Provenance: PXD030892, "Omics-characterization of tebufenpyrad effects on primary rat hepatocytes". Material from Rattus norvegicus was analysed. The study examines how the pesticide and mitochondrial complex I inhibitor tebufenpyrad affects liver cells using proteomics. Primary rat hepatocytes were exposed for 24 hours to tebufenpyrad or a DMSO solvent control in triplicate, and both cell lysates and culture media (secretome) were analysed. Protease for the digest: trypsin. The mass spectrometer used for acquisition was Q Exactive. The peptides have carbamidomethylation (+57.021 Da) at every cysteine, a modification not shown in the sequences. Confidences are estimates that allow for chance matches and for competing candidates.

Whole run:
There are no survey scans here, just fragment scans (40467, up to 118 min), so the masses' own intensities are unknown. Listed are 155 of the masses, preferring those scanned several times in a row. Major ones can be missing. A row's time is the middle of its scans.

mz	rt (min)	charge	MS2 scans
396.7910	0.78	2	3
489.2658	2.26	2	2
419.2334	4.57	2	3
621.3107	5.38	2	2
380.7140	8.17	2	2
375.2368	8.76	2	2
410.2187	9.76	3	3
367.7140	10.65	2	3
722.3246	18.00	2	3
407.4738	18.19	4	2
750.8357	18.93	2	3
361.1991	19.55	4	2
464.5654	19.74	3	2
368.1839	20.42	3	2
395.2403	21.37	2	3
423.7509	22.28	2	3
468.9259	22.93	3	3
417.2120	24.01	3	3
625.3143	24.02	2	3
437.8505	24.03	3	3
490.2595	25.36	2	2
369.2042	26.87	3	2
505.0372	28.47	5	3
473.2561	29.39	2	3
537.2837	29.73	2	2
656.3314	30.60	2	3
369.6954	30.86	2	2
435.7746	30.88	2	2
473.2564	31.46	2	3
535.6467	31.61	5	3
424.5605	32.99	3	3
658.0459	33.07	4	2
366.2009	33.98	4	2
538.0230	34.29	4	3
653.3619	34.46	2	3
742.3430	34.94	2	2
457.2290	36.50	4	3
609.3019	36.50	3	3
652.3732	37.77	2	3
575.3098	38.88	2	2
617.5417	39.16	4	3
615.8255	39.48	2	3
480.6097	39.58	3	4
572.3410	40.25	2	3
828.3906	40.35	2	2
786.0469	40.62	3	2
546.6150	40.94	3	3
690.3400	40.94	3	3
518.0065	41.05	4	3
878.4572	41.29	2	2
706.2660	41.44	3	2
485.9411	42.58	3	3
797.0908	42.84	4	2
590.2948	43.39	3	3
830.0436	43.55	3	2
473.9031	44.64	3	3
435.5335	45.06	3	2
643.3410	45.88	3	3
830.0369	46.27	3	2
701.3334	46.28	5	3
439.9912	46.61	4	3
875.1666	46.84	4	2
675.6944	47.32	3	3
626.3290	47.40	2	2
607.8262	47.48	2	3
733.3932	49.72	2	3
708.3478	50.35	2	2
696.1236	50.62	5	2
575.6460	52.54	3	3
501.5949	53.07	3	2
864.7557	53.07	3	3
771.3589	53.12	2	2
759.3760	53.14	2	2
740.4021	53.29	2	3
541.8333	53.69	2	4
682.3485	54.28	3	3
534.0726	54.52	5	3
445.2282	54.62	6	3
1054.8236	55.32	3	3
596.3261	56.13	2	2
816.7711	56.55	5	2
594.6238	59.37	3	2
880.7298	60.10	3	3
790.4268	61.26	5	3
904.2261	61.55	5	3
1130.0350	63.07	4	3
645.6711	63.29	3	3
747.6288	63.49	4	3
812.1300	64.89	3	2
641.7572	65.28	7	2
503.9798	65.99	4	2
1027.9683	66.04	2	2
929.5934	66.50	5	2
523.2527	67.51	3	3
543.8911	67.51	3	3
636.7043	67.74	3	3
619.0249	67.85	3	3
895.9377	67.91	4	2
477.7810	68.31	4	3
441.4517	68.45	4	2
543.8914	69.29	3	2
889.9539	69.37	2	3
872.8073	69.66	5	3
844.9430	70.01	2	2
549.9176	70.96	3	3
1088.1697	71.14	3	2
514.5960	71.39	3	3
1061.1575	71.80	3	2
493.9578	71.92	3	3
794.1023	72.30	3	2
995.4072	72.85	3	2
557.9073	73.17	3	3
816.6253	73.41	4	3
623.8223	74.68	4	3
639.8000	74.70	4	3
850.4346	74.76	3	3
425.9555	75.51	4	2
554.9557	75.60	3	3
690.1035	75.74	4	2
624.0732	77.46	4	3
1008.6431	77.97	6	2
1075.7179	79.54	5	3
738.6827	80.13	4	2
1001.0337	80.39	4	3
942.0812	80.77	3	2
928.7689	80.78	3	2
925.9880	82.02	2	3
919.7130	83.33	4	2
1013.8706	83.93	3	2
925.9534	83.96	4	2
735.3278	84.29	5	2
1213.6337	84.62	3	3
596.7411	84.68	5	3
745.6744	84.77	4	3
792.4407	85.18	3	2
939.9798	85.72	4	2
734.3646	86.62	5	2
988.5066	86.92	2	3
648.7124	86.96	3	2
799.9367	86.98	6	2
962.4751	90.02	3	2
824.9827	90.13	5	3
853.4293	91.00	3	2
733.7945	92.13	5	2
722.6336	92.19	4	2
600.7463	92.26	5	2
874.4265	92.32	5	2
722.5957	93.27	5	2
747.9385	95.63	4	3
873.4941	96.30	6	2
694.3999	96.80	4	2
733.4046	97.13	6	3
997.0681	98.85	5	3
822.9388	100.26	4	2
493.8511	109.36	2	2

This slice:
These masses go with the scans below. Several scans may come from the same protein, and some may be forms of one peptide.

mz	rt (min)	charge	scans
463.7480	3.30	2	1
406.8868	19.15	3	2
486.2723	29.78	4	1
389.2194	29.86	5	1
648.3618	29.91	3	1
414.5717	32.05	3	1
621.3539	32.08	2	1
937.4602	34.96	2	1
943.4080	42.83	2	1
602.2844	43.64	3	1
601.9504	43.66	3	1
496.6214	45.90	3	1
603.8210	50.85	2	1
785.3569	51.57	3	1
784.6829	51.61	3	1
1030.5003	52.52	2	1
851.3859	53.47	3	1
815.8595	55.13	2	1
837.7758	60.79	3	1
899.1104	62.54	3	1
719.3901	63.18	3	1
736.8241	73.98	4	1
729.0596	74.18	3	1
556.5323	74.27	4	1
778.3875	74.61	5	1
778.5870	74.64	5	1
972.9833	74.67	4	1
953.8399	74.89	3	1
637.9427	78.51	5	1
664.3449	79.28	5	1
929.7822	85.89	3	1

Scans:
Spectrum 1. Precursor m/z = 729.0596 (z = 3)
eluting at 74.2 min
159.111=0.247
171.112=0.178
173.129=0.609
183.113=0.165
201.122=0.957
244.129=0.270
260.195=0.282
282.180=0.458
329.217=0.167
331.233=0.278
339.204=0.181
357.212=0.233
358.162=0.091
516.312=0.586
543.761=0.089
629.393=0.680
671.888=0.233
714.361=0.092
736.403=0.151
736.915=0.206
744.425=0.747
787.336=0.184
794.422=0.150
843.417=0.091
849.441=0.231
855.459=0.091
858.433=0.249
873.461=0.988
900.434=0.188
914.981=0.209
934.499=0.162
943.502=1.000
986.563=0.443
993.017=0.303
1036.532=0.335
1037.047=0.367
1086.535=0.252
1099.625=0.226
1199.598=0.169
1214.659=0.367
Proposed sequence: LSVGLEDEKDLLEDLGQALK
Estimated probability: 99%
Fragment annotation: 171.112 (GL internal), 173.129 (a2), 183.113 (b2-H2O), 201.122 (b2), 244.129 (KD internal), 260.195 (y2), 282.180 (b3-H2O), 329.217 (a4), 331.233 (y3), 339.204 (b4-H2O), 357.212 (b4), 358.162 (LED internal), 516.312 (y5), 543.761 (b10^2+), 629.393 (y6), 671.888 (y12^2+), 714.361 (b7), 736.403 (y13^2+), 744.425 (y7), 843.417 (b8), 849.441 (y15-H2O^2+), 855.459 (y8-H2O), 858.433 (y15^2+), 873.461 (y8), 914.981 (y16^2+), 934.499 (y17-H2O^2+), 943.502 (y17^2+), 986.563 (y9), 993.017 (y18^2+), 1036.532 (y19^2+), 1086.535 (b10), 1099.625 (y10), 1199.598 (b11), 1214.659 (y11)

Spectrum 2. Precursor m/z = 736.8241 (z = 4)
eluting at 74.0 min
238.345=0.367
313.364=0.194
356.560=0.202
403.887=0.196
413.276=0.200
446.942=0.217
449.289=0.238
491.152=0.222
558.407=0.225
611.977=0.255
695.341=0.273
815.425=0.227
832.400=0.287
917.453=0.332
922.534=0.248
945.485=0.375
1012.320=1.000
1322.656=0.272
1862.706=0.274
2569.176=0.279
Proposed sequence: CRMECCDVPAETLYDVLHDIEYR
Estimated probability: 90%
Fragment annotation: 611.977 (y15^3+), 695.341 (y5), 832.400 (y6), 917.453 (y15^2+), 945.485 (y7), 1012.320 (b7), 1322.656 (y10)

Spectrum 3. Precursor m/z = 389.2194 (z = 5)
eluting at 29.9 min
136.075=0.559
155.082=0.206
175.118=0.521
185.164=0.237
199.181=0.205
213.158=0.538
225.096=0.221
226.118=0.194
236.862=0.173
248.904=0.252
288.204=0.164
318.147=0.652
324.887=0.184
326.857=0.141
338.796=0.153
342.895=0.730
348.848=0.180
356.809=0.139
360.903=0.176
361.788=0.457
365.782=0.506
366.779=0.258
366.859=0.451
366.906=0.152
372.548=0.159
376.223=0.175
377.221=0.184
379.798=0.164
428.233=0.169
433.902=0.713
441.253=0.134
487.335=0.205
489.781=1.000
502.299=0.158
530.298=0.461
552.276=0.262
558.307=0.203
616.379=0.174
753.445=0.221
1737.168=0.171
Proposed sequence: VIYPGLPSHPQHELAKR
Estimated probability: 99%
Fragment annotation: 136.075 (Y immonium), 155.082 (PG internal), 175.118 (y1), 185.164 (a2), 213.158 (b2), 225.096 (SH internal), 226.118 (PQ internal), 318.147 (YPG internal), 326.857 (y8^3+), 376.223 (b3), 377.221 (y6^2+), 433.902 (y11^3+), 441.253 (y7^2+), 487.335 (y4), 489.781 (y8^2+), 502.299 (a5), 530.298 (b5), 558.307 (y9^2+), 616.379 (y5), 753.445 (y6)

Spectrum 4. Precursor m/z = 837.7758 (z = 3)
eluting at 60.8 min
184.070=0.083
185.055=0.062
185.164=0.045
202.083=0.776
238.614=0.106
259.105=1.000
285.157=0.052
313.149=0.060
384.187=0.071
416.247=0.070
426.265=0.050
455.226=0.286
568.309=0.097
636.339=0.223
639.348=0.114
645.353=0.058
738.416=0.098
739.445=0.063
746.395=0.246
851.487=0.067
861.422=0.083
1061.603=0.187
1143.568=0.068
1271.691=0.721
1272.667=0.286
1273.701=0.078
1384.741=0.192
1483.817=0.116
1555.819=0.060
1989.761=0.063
Proposed sequence: NSGMPSGAAAIAVLPVTLDTPMNRK
Estimated probability: 90%
Fragment annotation: 184.070 (b2-H2O), 185.055 (b2-NH3), 202.083 (b2), 259.105 (b3), 313.149 (PSGA internal), 384.187 (PSGAA internal), 455.226 (PSGAAA internal), 636.339 (y11^2+), 645.353 (y5), 746.395 (y6), 861.422 (y7), 1061.603 (y21^2+), 1271.691 (y11), 1384.741 (y12), 1483.817 (y13)

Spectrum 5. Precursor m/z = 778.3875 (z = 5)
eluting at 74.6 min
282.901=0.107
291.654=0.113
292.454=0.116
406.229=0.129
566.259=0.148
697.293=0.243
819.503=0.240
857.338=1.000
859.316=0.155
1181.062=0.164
Proposed sequence: HKDIILVVDN[Deamidated]TFMSAYFQRPLALGADICMCSATK selected as M+1
Estimated probability: 25%
Close rivals: HKDIILVVDNTFMSAYFQ[Deamidated]RPLALGADICMCSATK selected as M+1, 15%; HKDIILVVDNTFMSAYFQRPLALGADICMCSATK selected as M+2, 15%; none of these, 45%
Deamidation and a 13C precursor both add about 1 Da.
Fragment annotation (best match): 406.229 (y4), 566.259 (y5), 697.293 (y6), 819.503 (b7), 857.338 (y7)

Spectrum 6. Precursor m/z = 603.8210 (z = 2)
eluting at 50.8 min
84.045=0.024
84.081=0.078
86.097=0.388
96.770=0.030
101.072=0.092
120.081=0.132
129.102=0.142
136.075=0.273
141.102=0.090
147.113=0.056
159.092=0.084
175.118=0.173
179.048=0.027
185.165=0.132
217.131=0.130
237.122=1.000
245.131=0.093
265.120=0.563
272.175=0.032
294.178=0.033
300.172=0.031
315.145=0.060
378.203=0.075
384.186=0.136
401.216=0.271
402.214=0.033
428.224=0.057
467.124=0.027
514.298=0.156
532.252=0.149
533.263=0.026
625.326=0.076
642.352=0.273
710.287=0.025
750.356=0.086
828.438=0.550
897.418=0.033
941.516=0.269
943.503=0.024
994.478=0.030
Proposed sequence: VIPFFAPQCK
Estimated probability: 95%
Fragment annotation: 84.045 (Q-NH3 immonium), 84.081 (K-NH3 immonium), 86.097 (L/I immonium), 101.072 (Q immonium), 120.081 (F immonium), 129.102 (y1-H2O), 147.113 (y1), 185.165 (a2), 532.252 (y4), 750.356 (y6), 897.418 (y7), 994.478 (y8)
Probable second peptide in the scan: TYIWQIPER, 2+, precursor 603.32. Ions: 175.118 (y1), 378.203 (b3), 514.298 (y4), 642.352 (y5), 941.516 (y7)

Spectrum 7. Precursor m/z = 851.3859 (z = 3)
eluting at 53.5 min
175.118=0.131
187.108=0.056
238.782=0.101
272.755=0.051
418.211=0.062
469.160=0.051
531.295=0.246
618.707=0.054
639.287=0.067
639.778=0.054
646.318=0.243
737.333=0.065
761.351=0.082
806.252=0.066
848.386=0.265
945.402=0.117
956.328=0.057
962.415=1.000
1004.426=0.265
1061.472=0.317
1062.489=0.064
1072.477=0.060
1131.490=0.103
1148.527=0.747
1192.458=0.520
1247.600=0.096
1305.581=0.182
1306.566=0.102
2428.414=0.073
Proposed sequence: YMN[Deamidated]GHSDVVMGLVSVNSDDLNER
Estimated probability: 85%
Close rivals: none of these, 15%
Fragment annotation: 175.118 (y1), 187.108 (VS internal), 418.211 (y3), 531.295 (y4), 646.318 (y5), 737.333 (b14-H2O^2+), 761.351 (y6), 848.386 (y7), 945.402 (y8-NH3), 962.415 (y8), 1004.426 (b9), 1061.472 (y9), 1131.490 (y10-NH3), 1148.527 (y10), 1192.458 (b11), 1247.600 (y11), 1305.581 (b12)

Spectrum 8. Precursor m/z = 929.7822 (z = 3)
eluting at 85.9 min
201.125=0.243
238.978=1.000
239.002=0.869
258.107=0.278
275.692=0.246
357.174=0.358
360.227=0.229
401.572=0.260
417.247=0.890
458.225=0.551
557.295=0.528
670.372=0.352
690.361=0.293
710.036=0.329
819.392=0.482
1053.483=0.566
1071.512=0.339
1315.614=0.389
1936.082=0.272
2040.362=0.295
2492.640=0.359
Proposed sequence: SIQEVLIEMTDGGVDFSFECIGNVK
Estimated probability: 90%
Fragment annotation: 201.125 (b2), 258.107 (QE internal), 360.227 (y3), 417.247 (y4), 458.225 (b4), 557.295 (b5), 670.372 (b6), 690.361 (y6), 819.392 (y7), 1053.483 (y9), 1315.614 (y11)

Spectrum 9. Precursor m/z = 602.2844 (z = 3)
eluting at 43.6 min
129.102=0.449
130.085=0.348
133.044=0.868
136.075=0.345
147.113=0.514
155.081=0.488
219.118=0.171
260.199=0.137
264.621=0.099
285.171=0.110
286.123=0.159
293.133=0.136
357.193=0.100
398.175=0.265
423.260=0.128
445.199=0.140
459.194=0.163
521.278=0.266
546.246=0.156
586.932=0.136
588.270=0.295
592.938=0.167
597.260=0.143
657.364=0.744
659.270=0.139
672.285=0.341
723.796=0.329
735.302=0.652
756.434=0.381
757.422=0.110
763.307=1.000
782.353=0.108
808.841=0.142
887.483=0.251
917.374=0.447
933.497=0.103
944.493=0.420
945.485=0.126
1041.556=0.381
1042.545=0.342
Proposed sequence: RQCTGCPGMVSFYIK selected as M+1
Estimated probability: 99%
Fragment annotation: 129.102 (y1-H2O), 130.085 (y1-NH3), 133.044 (C(cam) immonium), 136.075 (Y immonium), 147.113 (y1), 155.081 (PG internal), 260.199 (y2), 264.621 (b4-H2O^2+), 285.171 (b2), 286.123 (PGM internal), 293.133 (b5-H2O^2+), 398.175 (SFY internal), 423.260 (y3), 445.199 (b3), 459.194 (b8^2+), 521.278 (y9^2+), 546.246 (b4), 657.364 (y5), 735.302 (a6), 756.434 (y6), 763.307 (b6), 887.483 (y7), 917.374 (b8), 944.493 (y8), 1041.556 (y9)

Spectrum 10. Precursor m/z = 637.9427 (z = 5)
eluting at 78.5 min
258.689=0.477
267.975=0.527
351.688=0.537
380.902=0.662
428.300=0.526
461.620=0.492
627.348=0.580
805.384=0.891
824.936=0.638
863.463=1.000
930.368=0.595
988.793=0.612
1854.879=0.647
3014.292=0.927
Proposed sequence: KFDLDLLVTHALPFDKINDAIDLMNQGK selected as M+1
Estimated probability: 60%
Close rivals: none of these, 40%
Fragment annotation: 627.348 (b11^2+), 805.384 (y7), 863.463 (b15^2+)

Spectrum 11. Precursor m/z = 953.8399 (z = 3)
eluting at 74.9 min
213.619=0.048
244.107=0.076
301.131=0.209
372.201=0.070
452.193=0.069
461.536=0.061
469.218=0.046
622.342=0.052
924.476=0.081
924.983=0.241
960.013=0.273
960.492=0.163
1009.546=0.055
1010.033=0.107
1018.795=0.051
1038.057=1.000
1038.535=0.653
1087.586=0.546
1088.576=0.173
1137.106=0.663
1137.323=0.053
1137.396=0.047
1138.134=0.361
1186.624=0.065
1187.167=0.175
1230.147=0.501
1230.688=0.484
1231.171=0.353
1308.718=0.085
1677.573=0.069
Proposed sequence: GWGVSVVVGVAASGEEISTRPFQLVTGR selected as M+1
Estimated probability: 75%
Close rivals: none of these, 25%
Fragment annotation: 244.107 (b2), 301.131 (b3), 469.218 (b5-H2O), 622.342 (y11-H2O^2+), 924.476 (y17^2+), 924.983 (y17^2+ 13C), 960.013 (y18^2+), 1009.546 (y19^2+), 1038.057 (y20^2+), 1087.586 (y21^2+), 1137.106 (y22^2+), 1230.147 (y24^2+)

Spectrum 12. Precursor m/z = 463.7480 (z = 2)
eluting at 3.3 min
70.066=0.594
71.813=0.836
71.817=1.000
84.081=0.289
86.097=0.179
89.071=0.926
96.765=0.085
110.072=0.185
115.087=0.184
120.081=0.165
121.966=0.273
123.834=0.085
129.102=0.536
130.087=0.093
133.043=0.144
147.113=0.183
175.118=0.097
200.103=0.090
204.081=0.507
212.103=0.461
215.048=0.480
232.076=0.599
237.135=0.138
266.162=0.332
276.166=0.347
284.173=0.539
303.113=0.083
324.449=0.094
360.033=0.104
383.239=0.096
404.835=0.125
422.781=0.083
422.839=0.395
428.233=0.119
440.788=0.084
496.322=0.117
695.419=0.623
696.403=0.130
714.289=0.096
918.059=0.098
Proposed sequence: ACAQIVHK
Estimated probability: 99%
Fragment annotation: 84.081 (K-NH3 immonium), 86.097 (L/I immonium), 110.072 (H immonium), 129.102 (y1-H2O), 130.087 (y1-NH3), 133.043 (C(cam) immonium), 147.113 (y1), 204.081 (a2), 232.076 (b2), 266.162 (y2-H2O), 284.173 (y2), 303.113 (b3), 383.239 (y3), 428.233 (y7^2+), 496.322 (y4), 695.419 (y6)

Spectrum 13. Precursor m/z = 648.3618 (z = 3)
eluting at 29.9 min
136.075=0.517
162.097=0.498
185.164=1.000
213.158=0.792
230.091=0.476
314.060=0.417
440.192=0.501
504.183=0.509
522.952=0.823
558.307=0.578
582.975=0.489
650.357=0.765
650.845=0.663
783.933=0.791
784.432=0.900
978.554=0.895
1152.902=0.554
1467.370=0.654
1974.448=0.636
Proposed sequence: VIYPGLPSHPQHELAKR selected as M+1
Estimated probability: 90%
Fragment annotation: 136.075 (Y immonium), 185.164 (a2), 213.158 (b2), 558.307 (y9^2+), 650.357 (y11^2+), 783.933 (y14^2+), 784.432 (y14^2+ 13C), 978.554 (y8)

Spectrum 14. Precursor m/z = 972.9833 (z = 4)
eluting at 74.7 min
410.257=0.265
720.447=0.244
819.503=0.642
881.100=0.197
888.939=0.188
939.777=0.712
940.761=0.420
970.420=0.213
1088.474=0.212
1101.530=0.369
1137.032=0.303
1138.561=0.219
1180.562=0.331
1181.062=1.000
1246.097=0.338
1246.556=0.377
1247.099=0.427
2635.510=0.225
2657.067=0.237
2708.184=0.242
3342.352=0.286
Proposed sequence: HKDIILVVDN[Deamidated]TFMSAYFQRPLALGADICMCSATK selected as M+2
Estimated probability: 40%
Close rivals: HKDIILVVDNTFMSAYFQRPLALGADICMCSATK selected as M+3, 20%; none of these, 40%
Deamidation and a 13C precursor both add about 1 Da.
Fragment annotation (best match): 410.257 (b7^2+), 720.447 (b6), 819.503 (b7), 970.420 (y8), 1101.530 (y19^2+), 1137.032 (y20^2+), 1180.562 (y21^2+), 1181.062 (y21^2+ 13C), 1246.097 (y22^2+)

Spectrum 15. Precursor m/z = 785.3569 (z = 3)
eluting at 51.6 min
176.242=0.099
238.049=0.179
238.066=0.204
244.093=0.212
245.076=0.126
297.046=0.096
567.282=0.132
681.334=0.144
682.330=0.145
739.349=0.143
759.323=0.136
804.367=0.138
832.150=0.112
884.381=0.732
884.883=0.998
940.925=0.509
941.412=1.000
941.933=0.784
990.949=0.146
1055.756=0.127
Proposed sequence: AGDEVICMDEVYGGTNRYFR selected as M+2
Estimated probability: 90%
Fragment annotation: 244.093 (b3), 567.282 (y9^2+), 681.334 (y11^2+), 804.367 (y13^2+), 884.381 (y14^2+), 884.883 (y14^2+ 13C), 940.925 (y15^2+)

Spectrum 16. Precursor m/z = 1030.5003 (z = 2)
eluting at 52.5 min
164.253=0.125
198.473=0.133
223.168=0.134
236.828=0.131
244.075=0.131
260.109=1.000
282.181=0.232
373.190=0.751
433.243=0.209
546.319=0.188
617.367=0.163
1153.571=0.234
Proposed sequence: VCLIGCGFTSGYGAAINTAK
Estimated probability: 90%
Fragment annotation: 260.109 (b2), 373.190 (b3), 433.243 (y4), 546.319 (y5), 617.367 (y6), 1153.571 (y12)

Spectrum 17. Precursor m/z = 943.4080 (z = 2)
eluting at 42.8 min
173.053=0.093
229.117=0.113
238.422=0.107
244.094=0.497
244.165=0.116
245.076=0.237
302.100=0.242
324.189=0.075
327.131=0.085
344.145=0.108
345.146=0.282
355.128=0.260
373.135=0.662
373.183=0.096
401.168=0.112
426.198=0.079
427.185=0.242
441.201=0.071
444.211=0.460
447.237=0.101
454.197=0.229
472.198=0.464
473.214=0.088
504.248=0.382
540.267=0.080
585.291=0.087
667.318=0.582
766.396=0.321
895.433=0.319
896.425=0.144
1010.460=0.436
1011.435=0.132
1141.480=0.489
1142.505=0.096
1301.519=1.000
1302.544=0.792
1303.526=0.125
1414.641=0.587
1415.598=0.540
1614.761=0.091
Proposed sequence: AGDEVICMDEVYGGTNR
Estimated probability: 99%
Fragment annotation: 229.117 (EV internal), 244.094 (b3), 245.076 (DE internal), 302.100 (GDE internal), 344.145 (DEV internal), 355.128 (b4-H2O), 373.135 (b4), 373.183 (y3-NH3), 401.168 (GDEV internal), 444.211 (a5), 447.237 (y4), 454.197 (b5-H2O), 472.198 (b5), 504.248 (y5), 585.291 (b6), 667.318 (y6), 766.396 (y7), 895.433 (y8), 1010.460 (y9), 1141.480 (y10), 1301.519 (y11)

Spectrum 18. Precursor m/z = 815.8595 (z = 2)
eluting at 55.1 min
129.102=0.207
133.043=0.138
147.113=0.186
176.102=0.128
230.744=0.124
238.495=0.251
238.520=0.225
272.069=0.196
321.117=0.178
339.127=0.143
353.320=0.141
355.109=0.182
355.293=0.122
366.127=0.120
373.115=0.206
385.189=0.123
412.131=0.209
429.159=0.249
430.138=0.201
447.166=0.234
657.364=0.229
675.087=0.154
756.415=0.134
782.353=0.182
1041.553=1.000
Proposed sequence: [Gln->pyro-Glu]-QCTGCPGMVSFYIK
Estimated probability: 99%
Fragment annotation: 129.102 (y1-H2O), 133.043 (C(cam) immonium), 147.113 (y1), 272.069 (b2), 355.109 (b3-H2O), 373.115 (b3), 385.189 (PGMV internal), 412.131 (b4-H2O), 430.138 (b4), 657.364 (y5), 756.415 (y6), 1041.553 (y9)

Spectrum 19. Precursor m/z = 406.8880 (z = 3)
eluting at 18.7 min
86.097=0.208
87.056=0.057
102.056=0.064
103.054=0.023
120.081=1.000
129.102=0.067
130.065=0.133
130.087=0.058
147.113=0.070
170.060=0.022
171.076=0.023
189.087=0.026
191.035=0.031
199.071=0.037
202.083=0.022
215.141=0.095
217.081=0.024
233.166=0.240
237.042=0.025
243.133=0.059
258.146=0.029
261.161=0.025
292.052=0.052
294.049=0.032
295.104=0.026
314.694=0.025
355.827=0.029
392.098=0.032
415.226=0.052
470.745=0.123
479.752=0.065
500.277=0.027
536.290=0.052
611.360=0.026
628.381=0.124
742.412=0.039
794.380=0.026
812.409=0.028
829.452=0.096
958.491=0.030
Proposed sequence: FLESNPRVEK
Estimated probability: 99%
Fragment annotation: 86.097 (L/I immonium), 87.056 (N immonium), 102.056 (E immonium), 120.081 (F immonium), 129.102 (y1-H2O), 130.065 (y2-NH3^2+), 130.087 (y1-NH3), 147.113 (y1), 189.087 (ES-CO internal), 199.071 (ES-H2O internal), 202.083 (SN internal), 215.141 (LE-CO internal), 217.081 (ES internal), 233.166 (a2), 243.133 (LE internal), 258.146 (y2-H2O), 261.161 (b2), 314.694 (y5^2+), 415.226 (y7^2+), 470.745 (y8-H2O^2+), 479.752 (y8^2+), 536.290 (y9^2+), 611.360 (y5-NH3), 628.381 (y5), 742.412 (y6), 829.452 (y7), 958.491 (y8)

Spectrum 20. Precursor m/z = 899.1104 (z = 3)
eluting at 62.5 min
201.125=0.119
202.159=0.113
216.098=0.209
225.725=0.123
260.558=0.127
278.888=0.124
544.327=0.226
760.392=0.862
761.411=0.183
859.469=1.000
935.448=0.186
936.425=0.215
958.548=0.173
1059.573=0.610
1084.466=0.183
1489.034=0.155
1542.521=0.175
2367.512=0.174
Proposed sequence: SIYHFMGVSSFSQYTVVSEANLAR selected as M+2
Estimated probability: 90%
Fragment annotation: 201.125 (b2), 216.098 (SQ internal), 544.327 (y5), 760.392 (y7), 859.469 (y8), 935.448 (b8), 958.548 (y9), 1059.573 (y10)

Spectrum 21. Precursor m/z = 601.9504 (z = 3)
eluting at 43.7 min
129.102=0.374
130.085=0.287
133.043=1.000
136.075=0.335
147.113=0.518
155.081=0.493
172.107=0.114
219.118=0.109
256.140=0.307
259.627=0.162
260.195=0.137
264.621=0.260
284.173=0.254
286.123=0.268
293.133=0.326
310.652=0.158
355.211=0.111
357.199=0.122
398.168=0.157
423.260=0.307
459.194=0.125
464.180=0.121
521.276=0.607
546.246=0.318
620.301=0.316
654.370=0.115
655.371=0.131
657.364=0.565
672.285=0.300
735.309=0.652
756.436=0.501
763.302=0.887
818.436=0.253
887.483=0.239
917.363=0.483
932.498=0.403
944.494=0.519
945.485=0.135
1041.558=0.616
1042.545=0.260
Relative to scan 18, this peptide measures about 173.12 Da heavier. Recurring here: that scan's y1, y5 and y9. Moved by the same mass: scan 18's b3 to 546.246 (b4 here).
Proposed sequence: RQCTGCPGMVSFYIK
Estimated probability: 99%
Fragment annotation: 129.102 (y1-H2O), 130.085 (y1-NH3), 133.043 (C(cam) immonium), 136.075 (Y immonium), 147.113 (y1), 155.081 (PG internal), 260.195 (y2), 264.621 (b4-H2O^2+), 286.123 (PGM internal), 293.133 (b5-H2O^2+), 423.260 (y3), 459.194 (b8^2+), 521.276 (y9^2+), 546.246 (b4), 657.364 (y5), 735.309 (a6), 756.436 (y6), 763.302 (b6), 887.483 (y7), 917.363 (b8), 944.494 (y8), 1041.558 (y9)

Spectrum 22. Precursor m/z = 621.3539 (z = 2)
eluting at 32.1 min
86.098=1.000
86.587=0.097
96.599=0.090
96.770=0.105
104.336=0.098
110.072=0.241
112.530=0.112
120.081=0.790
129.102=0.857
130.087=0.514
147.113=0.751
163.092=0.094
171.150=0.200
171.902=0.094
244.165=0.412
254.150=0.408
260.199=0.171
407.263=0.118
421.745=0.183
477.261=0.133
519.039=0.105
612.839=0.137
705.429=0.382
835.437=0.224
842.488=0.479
Proposed sequence: GTLQHAQVFLK
Estimated probability: 99%
Fragment annotation: 86.098 (L/I immonium), 110.072 (H immonium), 120.081 (F immonium), 129.102 (y1-H2O), 130.087 (y1-NH3), 147.113 (y1), 244.165 (a3), 254.150 (b3-H2O), 260.199 (y2), 407.263 (y3), 421.745 (y7^2+), 477.261 (y8-NH3^2+), 612.839 (prec-NH3^2+), 705.429 (y6), 835.437 (b8), 842.488 (y7)

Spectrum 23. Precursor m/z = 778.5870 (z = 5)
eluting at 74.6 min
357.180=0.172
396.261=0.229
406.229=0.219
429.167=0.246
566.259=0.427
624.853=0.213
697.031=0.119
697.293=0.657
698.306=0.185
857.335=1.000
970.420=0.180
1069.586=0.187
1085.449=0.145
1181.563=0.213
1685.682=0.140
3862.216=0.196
Proposed sequence: HKDIILVVDNTFMSAYFQ[Deamidated]RPLALGADICMCSATK selected as M+2
Estimated probability: 30%
Close rivals: HKDIILVVDNTFMSAYFQRPLALGADICMCSATK selected as M+3, 25%; HKDIILVVDN[Deamidated]TFMSAYFQRPLALGADICMCSATK selected as M+2, 5%; none of these, 40%
Deamidation and a 13C precursor both add about 1 Da.
Fragment annotation (best match): 406.229 (y4), 429.167 (y7^2+), 566.259 (y5), 624.853 (b11^2+), 697.293 (y6), 857.335 (y7), 970.420 (y8), 1085.449 (y9)

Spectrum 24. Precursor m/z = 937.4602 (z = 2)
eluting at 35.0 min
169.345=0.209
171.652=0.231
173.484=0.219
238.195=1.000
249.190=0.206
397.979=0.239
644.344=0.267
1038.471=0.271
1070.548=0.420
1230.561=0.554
Proposed sequence: VIATCVCPTDINATNPK
Estimated probability: 60%
Close rivals: none of these, 40%
Fragment annotation: 644.344 (b6), 1070.548 (y10), 1230.561 (y11)

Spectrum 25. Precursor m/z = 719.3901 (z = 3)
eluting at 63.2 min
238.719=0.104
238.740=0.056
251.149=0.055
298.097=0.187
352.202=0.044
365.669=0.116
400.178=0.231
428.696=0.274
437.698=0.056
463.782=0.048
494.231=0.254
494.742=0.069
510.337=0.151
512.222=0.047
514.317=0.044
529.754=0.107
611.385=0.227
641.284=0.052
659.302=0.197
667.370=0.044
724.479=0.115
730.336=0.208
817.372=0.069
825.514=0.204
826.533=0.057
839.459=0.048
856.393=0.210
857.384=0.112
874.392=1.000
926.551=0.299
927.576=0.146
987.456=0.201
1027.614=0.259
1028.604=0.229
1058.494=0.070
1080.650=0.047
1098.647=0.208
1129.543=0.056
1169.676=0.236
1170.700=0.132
Proposed sequence: HCLTFASGLAATTTITHLLK
Estimated probability: 99%
Fragment annotation: 251.149 (HL internal), 298.097 (b2), 365.669 (b6^2+), 400.178 (b7-H2O^2+), 428.696 (b8-H2O^2+), 437.698 (b8^2+), 463.782 (y8^2+), 494.231 (b9^2+), 510.337 (y4), 512.222 (b4), 514.317 (y9^2+), 529.754 (b10^2+), 611.385 (y5), 641.284 (b5-H2O), 659.302 (b5), 724.479 (y6), 730.336 (b6), 817.372 (b7), 825.514 (y7), 856.393 (b8-H2O), 874.392 (b8), 926.551 (y8), 987.456 (b9), 1027.614 (y9), 1058.494 (b10), 1080.650 (y10-H2O), 1098.647 (y10), 1129.543 (b11), 1169.676 (y11)

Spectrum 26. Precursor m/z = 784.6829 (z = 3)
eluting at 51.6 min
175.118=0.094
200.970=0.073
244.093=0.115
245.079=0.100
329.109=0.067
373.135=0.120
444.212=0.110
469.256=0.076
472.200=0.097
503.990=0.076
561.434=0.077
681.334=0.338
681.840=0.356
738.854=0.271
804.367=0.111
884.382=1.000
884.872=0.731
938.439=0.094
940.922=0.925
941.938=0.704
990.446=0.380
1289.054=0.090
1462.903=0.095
Compared with scan 17, the neutral mass is about 466.23 Da heavier. The peaks in common include scan 17's b3, b4 and b5.
Proposed sequence: AGDEVICMDEVYGGTNRYFR
Estimated probability: 90%
Fragment annotation: 175.118 (y1), 244.093 (b3), 373.135 (b4), 472.200 (b5), 681.334 (y11^2+), 681.840 (y11^2+ 13C), 738.854 (y12^2+), 804.367 (y13^2+), 884.382 (y14^2+), 940.922 (y15^2+), 990.446 (y16^2+)

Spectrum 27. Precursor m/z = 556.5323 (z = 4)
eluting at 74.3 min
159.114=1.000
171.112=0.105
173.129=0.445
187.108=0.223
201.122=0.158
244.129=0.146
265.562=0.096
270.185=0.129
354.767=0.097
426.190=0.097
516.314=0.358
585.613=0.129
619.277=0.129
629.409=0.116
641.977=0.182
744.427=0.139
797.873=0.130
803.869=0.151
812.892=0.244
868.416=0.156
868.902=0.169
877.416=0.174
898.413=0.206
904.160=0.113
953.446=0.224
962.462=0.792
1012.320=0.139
Proposed sequence: LSVGLEDEKDLLEDLGQALK with a calcium ion in place of two protons (+37.947 Da); the site is not settled
Estimated probability: 40%
Close rivals: none of these, 60%
Fragment annotation: 159.114 (SV-CO internal), 171.112 (GL internal), 173.129 (a2), 187.108 (SV internal), 201.122 (b2), 244.129 (KD internal), 516.314 (y5), 619.277 (b11^2+), 629.409 (y6), 641.977 (y17^3+), 744.427 (y7), 797.873 (b14^2+), 812.892 (y14^2+), 868.416 (y15-H2O^2+), 868.902 (y15-NH3^2+), 877.416 (y15^2+), 953.446 (y17-H2O^2+), 962.462 (y17^2+)

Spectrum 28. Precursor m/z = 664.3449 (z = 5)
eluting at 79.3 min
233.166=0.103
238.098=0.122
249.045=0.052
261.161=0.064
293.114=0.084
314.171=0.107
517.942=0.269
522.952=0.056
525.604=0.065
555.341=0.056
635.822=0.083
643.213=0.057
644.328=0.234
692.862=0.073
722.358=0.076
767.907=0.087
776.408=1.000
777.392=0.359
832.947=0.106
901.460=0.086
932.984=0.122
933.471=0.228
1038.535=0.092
Proposed sequence: LFALAESLGGYESLAELPAIMTHASVPEKDR selected as M+2
Estimated probability: 90%
Fragment annotation: 233.166 (a2), 261.161 (b2), 293.114 (YE internal), 314.171 (LAE internal), 517.942 (y14^3+), 635.822 (y11^2+), 644.328 (y5), 776.408 (y14^2+), 832.947 (y15^2+), 901.460 (y8), 932.984 (y17^2+), 1038.535 (y9)

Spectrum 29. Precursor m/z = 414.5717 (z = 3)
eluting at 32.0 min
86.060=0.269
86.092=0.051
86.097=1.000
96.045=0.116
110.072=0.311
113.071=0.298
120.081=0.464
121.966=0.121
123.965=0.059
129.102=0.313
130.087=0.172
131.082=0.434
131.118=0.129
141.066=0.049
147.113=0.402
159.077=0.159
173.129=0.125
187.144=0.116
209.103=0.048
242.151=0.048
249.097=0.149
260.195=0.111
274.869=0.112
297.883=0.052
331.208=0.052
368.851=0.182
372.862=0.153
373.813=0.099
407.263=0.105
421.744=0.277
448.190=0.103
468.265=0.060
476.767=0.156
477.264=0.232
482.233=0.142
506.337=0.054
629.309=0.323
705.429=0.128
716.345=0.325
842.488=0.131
The same neutral mass as scan 22, at another charge and at about the same time. Shared peaks include scan 22's y1, y2, y3, y6, y7 and y7^2+.
Proposed sequence: GTLQHAQVFLK
Estimated probability: 99%
Fragment annotation: 86.097 (L/I immonium), 110.072 (H immonium), 120.081 (F immonium), 129.102 (y1-H2O), 130.087 (y1-NH3), 131.082 (a2), 141.066 (b2-H2O), 147.113 (y1), 159.077 (b2), 209.103 (HA internal), 242.151 (LQ internal), 260.195 (y2), 407.263 (y3), 421.744 (y7^2+), 477.264 (y8-NH3^2+), 506.337 (y4), 705.429 (y6), 842.488 (y7)

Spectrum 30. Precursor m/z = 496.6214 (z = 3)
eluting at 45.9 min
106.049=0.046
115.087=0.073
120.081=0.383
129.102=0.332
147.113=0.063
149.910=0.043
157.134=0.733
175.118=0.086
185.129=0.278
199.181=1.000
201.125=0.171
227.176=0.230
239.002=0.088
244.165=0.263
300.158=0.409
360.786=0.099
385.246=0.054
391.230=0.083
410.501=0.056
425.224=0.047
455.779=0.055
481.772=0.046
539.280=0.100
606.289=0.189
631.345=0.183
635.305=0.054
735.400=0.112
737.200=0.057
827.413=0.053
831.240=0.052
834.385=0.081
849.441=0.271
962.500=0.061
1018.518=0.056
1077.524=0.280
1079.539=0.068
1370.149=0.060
Proposed sequence: IIAIDINSEKFPK
Estimated probability: 99%
Fragment annotation: 120.081 (F immonium), 129.102 (y1-H2O), 147.113 (y1), 157.134 (IA-CO internal), 185.129 (IA internal), 199.181 (a2), 227.176 (b2), 244.165 (y2), 391.230 (y3), 425.224 (y7^2+), 481.772 (y8^2+), 539.280 (y9^2+), 631.345 (y11^2+), 735.400 (y6), 849.441 (y7)

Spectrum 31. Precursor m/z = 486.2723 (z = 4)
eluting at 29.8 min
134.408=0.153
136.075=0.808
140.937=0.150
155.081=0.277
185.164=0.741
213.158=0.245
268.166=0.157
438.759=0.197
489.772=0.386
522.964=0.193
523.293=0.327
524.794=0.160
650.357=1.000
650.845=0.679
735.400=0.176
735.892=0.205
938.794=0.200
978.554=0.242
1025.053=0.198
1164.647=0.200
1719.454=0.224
Proposed sequence: VIYPGLPSHPQHELAKR
Estimated probability: 90%
Fragment annotation: 136.075 (Y immonium), 155.081 (PG internal), 185.164 (a2), 213.158 (b2), 268.166 (PGL internal), 489.772 (y8^2+), 522.964 (y14^3+), 650.357 (y11^2+), 735.400 (y13^2+), 978.554 (y8)

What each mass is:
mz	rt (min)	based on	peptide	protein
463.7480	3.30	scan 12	ACAQIVHK	Cth
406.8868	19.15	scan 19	FLESNPRVEK	Cth
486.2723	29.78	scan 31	VIYPGLPSHPQHELAKR	Cth
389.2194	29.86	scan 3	VIYPGLPSHPQHELAKR	Cth
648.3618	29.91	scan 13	VIYPGLPSHPQHELAKR selected as M+1	Cth
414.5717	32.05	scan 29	GTLQHAQVFLK	Cth
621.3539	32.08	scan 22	GTLQHAQVFLK	Cth
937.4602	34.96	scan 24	VIATCVCPTDINATNPK (uncertain)	Adh4, if the peptide is right
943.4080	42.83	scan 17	AGDEVICMDEVYGGTNR	Cth
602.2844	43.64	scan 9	RQCTGCPGMVSFYIK selected as M+1	Cth
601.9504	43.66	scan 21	RQCTGCPGMVSFYIK	Cth
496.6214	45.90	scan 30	IIAIDINSEKFPK	Adh4
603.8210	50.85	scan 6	VIPFFAPQCK	Adh4
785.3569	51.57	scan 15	AGDEVICMDEVYGGTNRYFR selected as M+2	Cth
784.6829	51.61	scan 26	AGDEVICMDEVYGGTNRYFR	Cth
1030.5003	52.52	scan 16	VCLIGCGFTSGYGAAINTAK	Adh4
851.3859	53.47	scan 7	YMN[Deamidated]GHSDVVMGLVSVNSDDLNER	a variant or close relative of Cth
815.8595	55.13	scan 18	[Gln->pyro-Glu]-QCTGCPGMVSFYIK	Cth
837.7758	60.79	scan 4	NSGMPSGAAAIAVLPVTLDTPMNRK	Qdpr
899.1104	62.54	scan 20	SIYHFMGVSSFSQYTVVSEANLAR selected as M+2	Adh4
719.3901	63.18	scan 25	HCLTFASGLAATTTITHLLK	a variant or close relative of Cth
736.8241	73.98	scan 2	CRMECCDVPAETLYDVLHDIEYR	Stard10
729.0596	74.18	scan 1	LSVGLEDEKDLLEDLGQALK	Cth
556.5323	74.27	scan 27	LSVGLEDEKDLLEDLGQALK, carrying a calcium ion in place of two protons (+37.947 Da) at an undetermined site (only a guess)	Cth, if the peptide is right
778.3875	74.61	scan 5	HKDIILVVDN[Deamidated]TFMSAYFQRPLALGADICMCSATK selected as M+1 (only a guess)	Cth, if the peptide is right
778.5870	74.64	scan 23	HKDIILVVDNTFMSAYFQ[Deamidated]RPLALGADICMCSATK selected as M+2 (only a guess)	Cth, if the peptide is right
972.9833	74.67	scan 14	HKDIILVVDN[Deamidated]TFMSAYFQRPLALGADICMCSATK selected as M+2 (only a guess)	Cth, if the peptide is right
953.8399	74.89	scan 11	GWGVSVVVGVAASGEEISTRPFQLVTGR selected as M+1 (uncertain)	Adh4, if the peptide is right
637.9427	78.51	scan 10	KFDLDLLVTHALPFDKINDAIDLMNQGK selected as M+1 (uncertain)	Adh4, if the peptide is right
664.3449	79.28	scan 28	LFALAESLGGYESLAELPAIMTHASVPEKDR selected as M+2	Cth
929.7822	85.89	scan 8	SIQEVLIEMTDGGVDFSFECIGNVK	Adh4

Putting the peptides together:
- Scans 1, 3, 7, 9, 12, 13, 15, 17, 18, 19, 21, 22, 25, 26, 28, 29 and 31: 12 peptides of Cystathionine gamma-lyase (Cth, P18757) or of its close relatives. Scans 5, 14, 23 and 27 may belong here too.
- Scans 6, 8, 16, 20 and 30: 5 peptides of Alcohol dehydrogenase class-3 (Adh4, Q7TQ90). These scans cover residues 104-113, 155-178, 188-207, 238-250 and 743-767 of its 872 residues. Scans 10, 11 and 24 may belong here too.